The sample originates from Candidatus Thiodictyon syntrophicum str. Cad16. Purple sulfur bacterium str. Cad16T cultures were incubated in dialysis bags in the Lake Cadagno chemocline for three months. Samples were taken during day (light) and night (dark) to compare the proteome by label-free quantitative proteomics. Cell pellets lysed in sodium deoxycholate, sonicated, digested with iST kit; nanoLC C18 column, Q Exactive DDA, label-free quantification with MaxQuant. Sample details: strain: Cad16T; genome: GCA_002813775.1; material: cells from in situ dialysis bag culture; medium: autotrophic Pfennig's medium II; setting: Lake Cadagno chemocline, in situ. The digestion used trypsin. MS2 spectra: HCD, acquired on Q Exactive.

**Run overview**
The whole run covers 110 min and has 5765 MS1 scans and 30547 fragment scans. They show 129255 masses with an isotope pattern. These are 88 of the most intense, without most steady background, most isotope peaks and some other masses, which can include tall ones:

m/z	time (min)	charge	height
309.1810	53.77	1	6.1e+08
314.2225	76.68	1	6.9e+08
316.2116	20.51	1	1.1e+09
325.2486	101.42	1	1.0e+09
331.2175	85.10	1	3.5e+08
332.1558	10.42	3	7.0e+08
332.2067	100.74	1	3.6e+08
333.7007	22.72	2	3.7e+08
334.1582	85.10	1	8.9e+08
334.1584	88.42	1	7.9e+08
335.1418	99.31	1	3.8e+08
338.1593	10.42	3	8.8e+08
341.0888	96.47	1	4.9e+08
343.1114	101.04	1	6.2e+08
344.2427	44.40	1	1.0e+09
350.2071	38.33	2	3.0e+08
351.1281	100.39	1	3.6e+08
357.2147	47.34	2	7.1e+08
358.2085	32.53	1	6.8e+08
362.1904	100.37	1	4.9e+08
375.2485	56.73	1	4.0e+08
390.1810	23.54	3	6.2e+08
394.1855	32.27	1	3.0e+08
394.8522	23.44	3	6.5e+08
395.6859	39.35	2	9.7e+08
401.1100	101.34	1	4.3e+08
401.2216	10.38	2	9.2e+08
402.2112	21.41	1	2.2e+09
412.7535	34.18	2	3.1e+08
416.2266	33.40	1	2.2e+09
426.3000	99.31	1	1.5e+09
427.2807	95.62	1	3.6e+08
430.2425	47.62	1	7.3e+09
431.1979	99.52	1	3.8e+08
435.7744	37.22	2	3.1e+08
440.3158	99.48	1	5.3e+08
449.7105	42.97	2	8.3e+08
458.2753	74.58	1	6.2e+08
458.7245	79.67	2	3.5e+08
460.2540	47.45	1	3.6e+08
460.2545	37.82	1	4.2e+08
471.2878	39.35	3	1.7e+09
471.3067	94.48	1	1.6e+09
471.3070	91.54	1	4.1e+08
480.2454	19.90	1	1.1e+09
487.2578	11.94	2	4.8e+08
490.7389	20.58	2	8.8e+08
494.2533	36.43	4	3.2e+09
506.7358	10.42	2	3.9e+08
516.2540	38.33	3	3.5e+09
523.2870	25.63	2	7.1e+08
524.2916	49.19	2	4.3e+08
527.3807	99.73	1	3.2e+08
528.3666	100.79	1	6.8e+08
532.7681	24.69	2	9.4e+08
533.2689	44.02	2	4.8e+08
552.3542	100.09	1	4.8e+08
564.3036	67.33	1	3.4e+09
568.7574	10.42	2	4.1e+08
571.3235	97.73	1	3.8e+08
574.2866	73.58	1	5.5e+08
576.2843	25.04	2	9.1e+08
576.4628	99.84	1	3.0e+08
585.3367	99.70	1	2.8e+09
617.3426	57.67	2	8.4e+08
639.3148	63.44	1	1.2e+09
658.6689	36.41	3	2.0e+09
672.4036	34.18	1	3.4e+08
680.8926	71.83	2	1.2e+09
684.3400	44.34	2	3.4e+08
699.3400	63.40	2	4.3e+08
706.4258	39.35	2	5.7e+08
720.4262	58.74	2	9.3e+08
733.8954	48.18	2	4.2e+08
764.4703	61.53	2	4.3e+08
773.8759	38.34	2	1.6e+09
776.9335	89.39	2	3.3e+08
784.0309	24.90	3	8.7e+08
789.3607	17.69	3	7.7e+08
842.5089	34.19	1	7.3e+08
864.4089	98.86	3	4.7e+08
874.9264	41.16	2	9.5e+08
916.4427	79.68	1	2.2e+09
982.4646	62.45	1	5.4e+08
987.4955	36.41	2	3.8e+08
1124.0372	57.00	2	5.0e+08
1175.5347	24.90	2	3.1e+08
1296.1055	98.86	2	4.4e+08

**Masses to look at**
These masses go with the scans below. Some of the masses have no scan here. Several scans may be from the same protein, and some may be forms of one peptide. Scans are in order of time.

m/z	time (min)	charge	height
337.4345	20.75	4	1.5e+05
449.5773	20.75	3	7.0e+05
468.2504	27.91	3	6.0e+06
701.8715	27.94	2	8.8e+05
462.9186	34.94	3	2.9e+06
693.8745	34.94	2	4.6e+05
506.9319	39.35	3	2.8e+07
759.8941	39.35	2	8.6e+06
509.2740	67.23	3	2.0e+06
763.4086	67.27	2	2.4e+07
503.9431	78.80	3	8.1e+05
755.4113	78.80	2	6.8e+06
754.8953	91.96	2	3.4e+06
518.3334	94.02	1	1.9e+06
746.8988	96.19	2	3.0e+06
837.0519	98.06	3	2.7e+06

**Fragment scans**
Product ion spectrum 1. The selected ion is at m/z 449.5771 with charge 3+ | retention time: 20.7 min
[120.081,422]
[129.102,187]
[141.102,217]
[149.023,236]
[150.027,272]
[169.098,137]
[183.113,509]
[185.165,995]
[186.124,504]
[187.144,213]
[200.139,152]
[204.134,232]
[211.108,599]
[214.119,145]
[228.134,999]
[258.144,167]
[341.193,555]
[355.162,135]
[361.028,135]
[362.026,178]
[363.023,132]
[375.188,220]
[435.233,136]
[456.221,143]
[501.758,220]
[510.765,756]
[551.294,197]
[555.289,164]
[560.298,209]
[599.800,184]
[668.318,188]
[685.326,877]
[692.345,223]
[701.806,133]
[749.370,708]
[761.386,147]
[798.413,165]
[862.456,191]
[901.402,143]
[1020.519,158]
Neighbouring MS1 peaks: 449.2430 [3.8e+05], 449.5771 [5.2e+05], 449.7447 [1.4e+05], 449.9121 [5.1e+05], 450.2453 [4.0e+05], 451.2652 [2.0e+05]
First choice: LNVGTIGHVDHGK
Reliability: 0.99
Ion assignments:
- y1-H2O, 129.102
- y2-H2O, 186.124
- a2, 200.139
- y2, 204.134
- b2-NH3, 211.108
- int NV, 214.119
- b2, 228.134
- int VGT, 258.144
- y3, 341.193
- y7(2+), 375.188
- y4, 456.221
- y10-H2O(2+), 501.758
- y10(2+), 510.765
- y11-H2O(2+), 551.294
- y5, 555.289
- y11(2+), 560.298
- y6, 692.345
- y7, 749.370
- y8, 862.456
- y10, 1020.519

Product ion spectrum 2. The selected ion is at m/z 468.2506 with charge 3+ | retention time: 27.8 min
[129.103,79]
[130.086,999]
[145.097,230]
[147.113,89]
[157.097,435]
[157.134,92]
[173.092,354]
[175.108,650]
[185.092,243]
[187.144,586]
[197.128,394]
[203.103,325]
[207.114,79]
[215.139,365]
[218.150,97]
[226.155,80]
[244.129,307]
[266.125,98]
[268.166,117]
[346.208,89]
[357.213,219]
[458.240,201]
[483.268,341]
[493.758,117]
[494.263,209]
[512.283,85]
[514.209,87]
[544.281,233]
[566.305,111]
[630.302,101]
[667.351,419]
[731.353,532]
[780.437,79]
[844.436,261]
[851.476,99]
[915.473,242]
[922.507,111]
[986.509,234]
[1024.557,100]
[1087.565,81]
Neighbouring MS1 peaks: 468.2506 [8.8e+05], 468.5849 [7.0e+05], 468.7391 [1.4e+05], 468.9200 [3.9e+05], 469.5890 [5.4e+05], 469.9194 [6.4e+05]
First choice: TTLTAAITM(+15.99)HQAK
Reliability: 0.99
Ion assignments:
- y1-H2O, 129.103
- y1-NH3, 130.086
- int TA-CO, 145.097
- y1, 147.113
- int TA, 173.092
- a2, 175.108
- b2-H2O, 185.092
- int TL-CO, 187.144
- int TL-H2O, 197.128
- b2, 203.103
- int TL, 215.139
- y2, 218.150
- int TAA, 244.129
- int HQ, 266.125
- y3, 346.208
- int LTAA, 357.213
- y8(2+), 458.240
- y4, 483.268
- y9(2+), 493.758
- y10-CH4SO(2+), 512.283
- int TM(+15.99)HQ, 514.209
- y10(2+), 544.281
- y5-CH4SO, 566.305
- y5, 630.302
- y6-CH4SO, 667.351
- y6, 731.353
- y7-CH4SO, 780.437
- y7, 844.436
- y8-CH4SO, 851.476
- y8, 915.473
- y9-CH4SO, 922.507
- y9, 986.509
- y10, 1087.565

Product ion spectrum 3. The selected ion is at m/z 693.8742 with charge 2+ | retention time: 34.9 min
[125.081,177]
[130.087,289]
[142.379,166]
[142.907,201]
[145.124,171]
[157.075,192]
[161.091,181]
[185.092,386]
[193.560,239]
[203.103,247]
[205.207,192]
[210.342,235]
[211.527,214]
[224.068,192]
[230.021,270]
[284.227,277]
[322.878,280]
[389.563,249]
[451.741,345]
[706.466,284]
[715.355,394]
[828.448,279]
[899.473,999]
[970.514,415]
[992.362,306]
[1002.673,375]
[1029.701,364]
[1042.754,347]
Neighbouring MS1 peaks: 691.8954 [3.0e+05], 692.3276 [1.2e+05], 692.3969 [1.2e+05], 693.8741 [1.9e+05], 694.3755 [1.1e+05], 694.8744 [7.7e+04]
Relative to scan 2, the neutral mass is about 16.00 Da lighter. Shared peaks include that scan's b2. Moved by the same mass: scan 2's y6 to 715.355, y7 to 828.448, y8 to 899.473, y9 to 970.514.
First choice: TTLTAAITMHQAK
Reliability: 0.90
Ion assignments:
- y1-NH3, 130.087
- b2-H2O, 185.092
- b2, 203.103
- y6, 715.355
- y7, 828.448
- y8, 899.473
- y9, 970.514

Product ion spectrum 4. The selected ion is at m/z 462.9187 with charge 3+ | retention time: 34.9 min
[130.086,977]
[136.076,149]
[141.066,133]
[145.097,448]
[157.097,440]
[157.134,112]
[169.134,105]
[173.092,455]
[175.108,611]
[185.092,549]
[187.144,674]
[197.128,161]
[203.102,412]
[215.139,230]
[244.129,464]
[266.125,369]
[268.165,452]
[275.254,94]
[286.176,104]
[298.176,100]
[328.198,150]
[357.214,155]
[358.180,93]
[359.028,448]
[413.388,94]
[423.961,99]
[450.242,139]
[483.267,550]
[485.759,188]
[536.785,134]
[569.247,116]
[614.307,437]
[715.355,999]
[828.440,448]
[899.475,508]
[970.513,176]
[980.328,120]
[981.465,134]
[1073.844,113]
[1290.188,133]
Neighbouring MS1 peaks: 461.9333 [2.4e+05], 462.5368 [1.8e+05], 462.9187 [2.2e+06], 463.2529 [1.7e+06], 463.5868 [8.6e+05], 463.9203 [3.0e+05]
The same neutral mass as scan 3, at another charge and at about the same time. The peaks in common include scan 3's b2, y6, y7, y8 and y9.
First choice: TTLTAAITMHQAK
Reliability: 0.99
Ion assignments:
- y1-NH3, 130.086
- int TA-CO, 145.097
- int TA, 173.092
- a2, 175.108
- b2-H2O, 185.092
- int TL-CO, 187.144
- int TL-H2O, 197.128
- b2, 203.102
- int TL, 215.139
- int TAA, 244.129
- int HQ, 266.125
- int LTA-H2O, 268.165
- int LTA, 286.176
- b3-H2O, 298.176
- y3-H2O, 328.198
- int LTAA, 357.214
- y6(2+), 358.180
- y8(2+), 450.242
- y4, 483.267
- y9(2+), 485.759
- y5, 614.307
- y6, 715.355
- y7, 828.440
- y8, 899.475
- y9, 970.513

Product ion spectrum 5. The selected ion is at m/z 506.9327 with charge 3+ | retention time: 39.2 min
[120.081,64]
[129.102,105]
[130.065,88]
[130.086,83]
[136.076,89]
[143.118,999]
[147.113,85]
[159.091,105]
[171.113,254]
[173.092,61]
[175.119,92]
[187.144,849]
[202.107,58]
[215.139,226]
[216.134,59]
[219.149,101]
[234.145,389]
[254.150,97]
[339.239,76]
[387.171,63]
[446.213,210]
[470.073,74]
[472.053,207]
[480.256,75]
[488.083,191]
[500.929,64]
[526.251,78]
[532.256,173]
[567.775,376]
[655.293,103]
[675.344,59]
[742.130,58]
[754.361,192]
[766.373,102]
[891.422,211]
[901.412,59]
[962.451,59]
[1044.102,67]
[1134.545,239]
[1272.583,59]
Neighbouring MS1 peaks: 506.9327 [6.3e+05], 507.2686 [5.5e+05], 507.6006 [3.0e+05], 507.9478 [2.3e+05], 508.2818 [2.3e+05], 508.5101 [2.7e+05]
First choice: GITIATAHVEYESK
Reliability: 0.99
Ion assignments:
- y1-H2O, 129.102
- y1-NH3, 130.086
- imm Y, 136.076
- a2, 143.118
- y1, 147.113
- b2, 171.113
- y3-H2O(2+), 173.092
- int IT-CO, 187.144
- int IT, 215.139
- y2-H2O, 216.134
- y2, 234.145
- b3-H2O, 254.150
- y7(2+), 446.213
- prec-H2O(3+), 500.929
- y4, 526.251
- y9(2+), 532.256
- y10(2+), 567.775
- y5, 655.293
- y6, 754.361
- y7, 891.422
- y8, 962.451
- y10, 1134.545

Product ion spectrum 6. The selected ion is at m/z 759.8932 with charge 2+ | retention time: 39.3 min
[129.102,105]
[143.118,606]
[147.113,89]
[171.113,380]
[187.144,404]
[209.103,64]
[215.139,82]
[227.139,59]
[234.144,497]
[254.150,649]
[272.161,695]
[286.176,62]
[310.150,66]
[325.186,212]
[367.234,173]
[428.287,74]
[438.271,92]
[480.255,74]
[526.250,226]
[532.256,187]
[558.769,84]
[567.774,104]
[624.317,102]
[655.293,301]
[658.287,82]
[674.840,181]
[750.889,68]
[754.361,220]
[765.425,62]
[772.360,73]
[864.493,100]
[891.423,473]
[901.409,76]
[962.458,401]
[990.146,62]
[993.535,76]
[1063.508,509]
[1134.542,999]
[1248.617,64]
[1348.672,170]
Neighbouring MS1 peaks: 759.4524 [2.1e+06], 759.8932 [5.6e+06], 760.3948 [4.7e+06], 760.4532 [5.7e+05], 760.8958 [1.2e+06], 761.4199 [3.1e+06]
The same neutral mass as scan 5, at another charge and at about the same time. Recurring here: scan 5's y4, y5, y6, y7, y8, y9(2+), y10 and y10(2+).
First choice: GITIATAHVEYESK
Reliability: 0.99
Ion assignments:
- y1-H2O, 129.102
- a2, 143.118
- y1, 147.113
- b2, 171.113
- int IT-CO, 187.144
- int AH, 209.103
- int IT, 215.139
- y2, 234.144
- b3-H2O, 254.150
- b3, 272.161
- int TIA, 286.176
- int TAH, 310.150
- b4-H2O, 367.234
- b5-H2O, 438.271
- y4, 526.250
- y9(2+), 532.256
- y10-H2O(2+), 558.769
- y10(2+), 567.774
- y11(2+), 624.317
- y5, 655.293
- y12(2+), 674.840
- prec-H2O(2+), 750.889
- y6, 754.361
- b8, 765.425
- b9, 864.493
- y7, 891.423
- y8, 962.458
- b10, 993.535
- y9, 1063.508
- y10, 1134.542
- y12, 1348.672

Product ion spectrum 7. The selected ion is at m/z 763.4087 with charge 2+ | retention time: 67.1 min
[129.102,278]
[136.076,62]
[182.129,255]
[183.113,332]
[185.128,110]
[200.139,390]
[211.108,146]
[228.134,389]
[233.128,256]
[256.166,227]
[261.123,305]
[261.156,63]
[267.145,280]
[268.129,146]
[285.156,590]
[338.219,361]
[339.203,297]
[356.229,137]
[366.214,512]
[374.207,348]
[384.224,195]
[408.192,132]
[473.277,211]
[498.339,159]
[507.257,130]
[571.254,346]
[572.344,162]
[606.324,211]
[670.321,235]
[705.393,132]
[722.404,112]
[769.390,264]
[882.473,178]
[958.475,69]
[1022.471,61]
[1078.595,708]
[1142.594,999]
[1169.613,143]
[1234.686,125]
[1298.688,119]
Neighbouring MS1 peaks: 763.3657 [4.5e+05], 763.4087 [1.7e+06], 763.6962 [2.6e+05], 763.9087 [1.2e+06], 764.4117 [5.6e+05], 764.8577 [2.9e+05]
First choice: QVGVPYIVVYM(+15.99)NK
Reliability: 0.99
Ion assignments:
- y1-H2O, 129.102
- imm Y, 136.076
- a2, 200.139
- b2-NH3, 211.108
- b2, 228.134
- int PY-CO, 233.128
- int VGV, 256.166
- int PY, 261.123
- y2, 261.156
- b3-H2O, 267.145
- b3-NH3, 268.129
- b3, 285.156
- a4, 356.229
- b4-H2O, 366.214
- int PYI, 374.207
- b4, 384.224
- y3, 408.192
- int VPYI, 473.277
- y4-CH4SO, 507.257
- y4, 571.254
- int PYIVV, 572.344
- y5-CH4SO, 606.324
- y5, 670.321
- y6-CH4SO, 705.393
- y6, 769.390
- y7, 882.473
- y9-CH4SO, 1078.595
- y9, 1142.594
- y11-CH4SO, 1234.686
- y11, 1298.688

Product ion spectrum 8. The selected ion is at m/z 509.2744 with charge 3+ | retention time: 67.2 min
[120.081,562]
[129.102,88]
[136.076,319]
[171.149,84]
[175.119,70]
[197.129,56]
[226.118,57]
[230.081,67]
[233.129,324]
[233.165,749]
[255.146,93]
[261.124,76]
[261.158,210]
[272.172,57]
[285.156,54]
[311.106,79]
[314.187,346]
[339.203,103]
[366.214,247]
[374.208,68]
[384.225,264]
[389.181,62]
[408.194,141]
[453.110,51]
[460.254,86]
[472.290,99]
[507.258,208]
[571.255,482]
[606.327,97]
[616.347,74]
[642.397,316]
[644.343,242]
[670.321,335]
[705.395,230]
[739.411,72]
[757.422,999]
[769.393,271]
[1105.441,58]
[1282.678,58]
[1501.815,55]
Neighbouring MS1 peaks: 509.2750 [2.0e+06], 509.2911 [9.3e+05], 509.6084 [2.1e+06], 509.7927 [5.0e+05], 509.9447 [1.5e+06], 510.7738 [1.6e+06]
Same neutral mass as scan 7, at another charge and at about the same time. Recurring here: that scan's b3, b4, y2, y3, y4, y5 and y6.
First choice: QVGVPYIVVYM(+15.99)NK
Reliability: 0.99
Ion assignments:
- y1-H2O, 129.102
- imm Y, 136.076
- int VP, 197.129
- int PY-CO, 233.129
- int PY, 261.124
- y2, 261.158
- b3, 285.156
- int YM(+15.99), 311.106
- b4-H2O, 366.214
- int PYI, 374.208
- b4, 384.225
- y3, 408.194
- y4-CH4SO, 507.258
- y4, 571.255
- y5-CH4SO, 606.327
- a6, 616.347
- b6, 644.343
- y5, 670.321
- y6-CH4SO, 705.395
- b7-H2O, 739.411
- b7, 757.422
- y6, 769.393

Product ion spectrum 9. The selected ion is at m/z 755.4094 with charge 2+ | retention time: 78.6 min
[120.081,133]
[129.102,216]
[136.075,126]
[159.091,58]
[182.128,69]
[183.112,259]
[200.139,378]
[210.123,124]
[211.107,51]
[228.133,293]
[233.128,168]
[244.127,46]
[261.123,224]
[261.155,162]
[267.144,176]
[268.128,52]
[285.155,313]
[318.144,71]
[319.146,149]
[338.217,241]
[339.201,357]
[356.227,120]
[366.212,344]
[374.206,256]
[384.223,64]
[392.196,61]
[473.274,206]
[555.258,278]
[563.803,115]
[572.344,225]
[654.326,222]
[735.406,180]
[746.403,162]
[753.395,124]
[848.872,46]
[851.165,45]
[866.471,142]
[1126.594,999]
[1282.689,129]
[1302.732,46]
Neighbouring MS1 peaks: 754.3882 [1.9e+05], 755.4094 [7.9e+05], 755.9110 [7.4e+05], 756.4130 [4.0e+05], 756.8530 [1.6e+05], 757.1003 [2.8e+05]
Relative to scan 8, the neutral mass is about 16.00 Da lighter. Recurring here: that scan's b3, b4 and y2. Moved by the same mass: scan 8's y3 to 392.196, y4 to 555.258, y5 to 654.326, y6 to 753.395.
First choice: QVGVPYIVVYMNK
Reliability: 0.99
Ion assignments:
- y1-H2O, 129.102
- imm Y, 136.075
- a2, 200.139
- b2-H2O, 210.123
- b2-NH3, 211.107
- b2, 228.133
- int PY-CO, 233.128
- y2-NH3, 244.127
- int PY, 261.123
- y2, 261.155
- b3-H2O, 267.144
- b3-NH3, 268.128
- b3, 285.155
- a4, 356.227
- b4-H2O, 366.212
- int PYI, 374.206
- b4, 384.223
- y3, 392.196
- int VPYI, 473.274
- y4, 555.258
- y9(2+), 563.803
- int PYIVV, 572.344
- y5, 654.326
- int PYIVVY, 735.406
- prec-H2O(2+), 746.403
- y6, 753.395
- y7, 866.471
- y9, 1126.594
- y11, 1282.689

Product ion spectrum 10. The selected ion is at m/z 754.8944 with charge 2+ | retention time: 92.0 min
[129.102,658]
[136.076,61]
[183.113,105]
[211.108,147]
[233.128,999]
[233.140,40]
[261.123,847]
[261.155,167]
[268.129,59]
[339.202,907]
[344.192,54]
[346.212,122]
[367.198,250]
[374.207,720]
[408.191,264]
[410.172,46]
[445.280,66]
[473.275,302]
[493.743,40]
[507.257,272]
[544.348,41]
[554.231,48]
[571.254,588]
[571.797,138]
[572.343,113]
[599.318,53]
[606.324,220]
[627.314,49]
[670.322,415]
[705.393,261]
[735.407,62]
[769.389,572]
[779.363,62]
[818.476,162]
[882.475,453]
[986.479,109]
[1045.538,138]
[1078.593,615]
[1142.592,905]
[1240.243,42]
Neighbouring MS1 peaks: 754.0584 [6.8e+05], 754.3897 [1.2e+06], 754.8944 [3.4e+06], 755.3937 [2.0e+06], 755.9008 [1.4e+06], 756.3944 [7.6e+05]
Compared with scan 8, this peptide measures about 17.03 Da lighter. Shared peaks include that scan's y2, y3, y4, y5 and y6. Moved by the same mass: that scan's b3 to 268.129, b4 to 367.198, b6 to 627.314.
First choice: (-17.03)-QVGVPYIVVYM(+15.99)NK
Reliability: 0.99
Ion assignments:
- y1-H2O, 129.102
- imm Y, 136.076
- a2, 183.113
- b2, 211.108
- y2, 261.155
- b3, 268.129
- a4, 339.202
- y3-CH4SO, 344.192
- b4, 367.198
- int PYI, 374.207
- y3, 408.191
- int VYM(+15.99), 410.172
- int VPYI, 473.275
- y4-CH4SO, 507.257
- y4-NH3, 554.231
- y4, 571.254
- y9(2+), 571.797
- int PYIVV, 572.343
- a6, 599.318
- y5-CH4SO, 606.324
- b6, 627.314
- y5, 670.322
- y6-CH4SO, 705.393
- int PYIVVY, 735.407
- y6, 769.389
- y7-CH4SO, 818.476
- y7, 882.475
- y8, 1045.538
- y9-CH4SO, 1078.593
- y9, 1142.592

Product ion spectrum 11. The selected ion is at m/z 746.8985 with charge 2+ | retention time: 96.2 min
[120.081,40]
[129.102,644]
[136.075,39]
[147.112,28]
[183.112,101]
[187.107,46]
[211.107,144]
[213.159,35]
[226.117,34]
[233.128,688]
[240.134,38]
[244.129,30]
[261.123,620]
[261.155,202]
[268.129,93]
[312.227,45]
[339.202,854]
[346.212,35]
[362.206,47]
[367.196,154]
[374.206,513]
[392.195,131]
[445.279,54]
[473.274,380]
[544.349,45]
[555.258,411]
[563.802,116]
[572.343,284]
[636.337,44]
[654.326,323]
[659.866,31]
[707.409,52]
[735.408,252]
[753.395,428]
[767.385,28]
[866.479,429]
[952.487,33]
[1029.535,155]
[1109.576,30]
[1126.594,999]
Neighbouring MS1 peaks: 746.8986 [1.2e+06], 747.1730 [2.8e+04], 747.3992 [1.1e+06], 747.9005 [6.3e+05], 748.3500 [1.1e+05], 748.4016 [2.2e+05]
Against scan 10, this peptide measures about 15.99 Da lighter. Shared peaks include that scan's b2, b3, b4 and y2. Moved by the same mass: scan 10's y3 to 392.195, y4 to 555.258, y5 to 654.326, y6 to 753.395, y7 to 866.479.
First choice: (-17.03)-QVGVPYIVVYMNK
Reliability: 0.99
Ion assignments:
- y1-H2O, 129.102
- imm Y, 136.075
- y1, 147.112
- a2, 183.112
- b2, 211.107
- int IV, 213.159
- int PY-CO, 233.128
- a3, 240.134
- y2-NH3, 244.129
- int PY, 261.123
- y2, 261.155
- b3, 268.129
- int IVV, 312.227
- a4, 339.202
- int VVY, 362.206
- b4, 367.196
- int PYI, 374.206
- y3, 392.195
- int VPYI, 473.274
- y4, 555.258
- y9(2+), 563.802
- int PYIVV, 572.343
- y5, 654.326
- int PYIVVY, 735.408
- y6, 753.395
- y7, 866.479
- y8, 1029.535
- y9-NH3, 1109.576
- y9, 1126.594

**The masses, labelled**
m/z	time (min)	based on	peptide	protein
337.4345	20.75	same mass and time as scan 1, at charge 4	LNVGTIGHVDHGK	tuf
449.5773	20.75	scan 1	LNVGTIGHVDHGK	tuf
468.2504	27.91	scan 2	TTLTAAITM(+15.99)HQAK	tuf
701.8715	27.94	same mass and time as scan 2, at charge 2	TTLTAAITM(+15.99)HQAK	tuf
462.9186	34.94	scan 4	TTLTAAITMHQAK	tuf
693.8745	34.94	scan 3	TTLTAAITMHQAK	tuf
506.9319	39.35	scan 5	GITIATAHVEYESK	tuf
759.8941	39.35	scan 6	GITIATAHVEYESK	tuf
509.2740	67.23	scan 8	QVGVPYIVVYM(+15.99)NK	tuf
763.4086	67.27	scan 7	QVGVPYIVVYM(+15.99)NK	tuf
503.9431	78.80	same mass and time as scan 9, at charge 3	QVGVPYIVVYMNK	tuf
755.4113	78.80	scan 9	QVGVPYIVVYMNK	tuf
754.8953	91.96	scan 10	(-17.03)-QVGVPYIVVYM(+15.99)NK	tuf
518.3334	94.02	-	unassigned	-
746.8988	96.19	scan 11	(-17.03)-QVGVPYIVVYMNK	tuf
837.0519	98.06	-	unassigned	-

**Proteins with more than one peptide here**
- Scans 1, 2, 3, 4, 5, 6, 7, 8, 9, 10 and 11: 4 peptides of Elongation factor Tu (tuf, A0A2K8UDK2, Candidatus Thiodictyon). These scans cover residues 13-38, 60-73 and 125-137 of its 396 residues.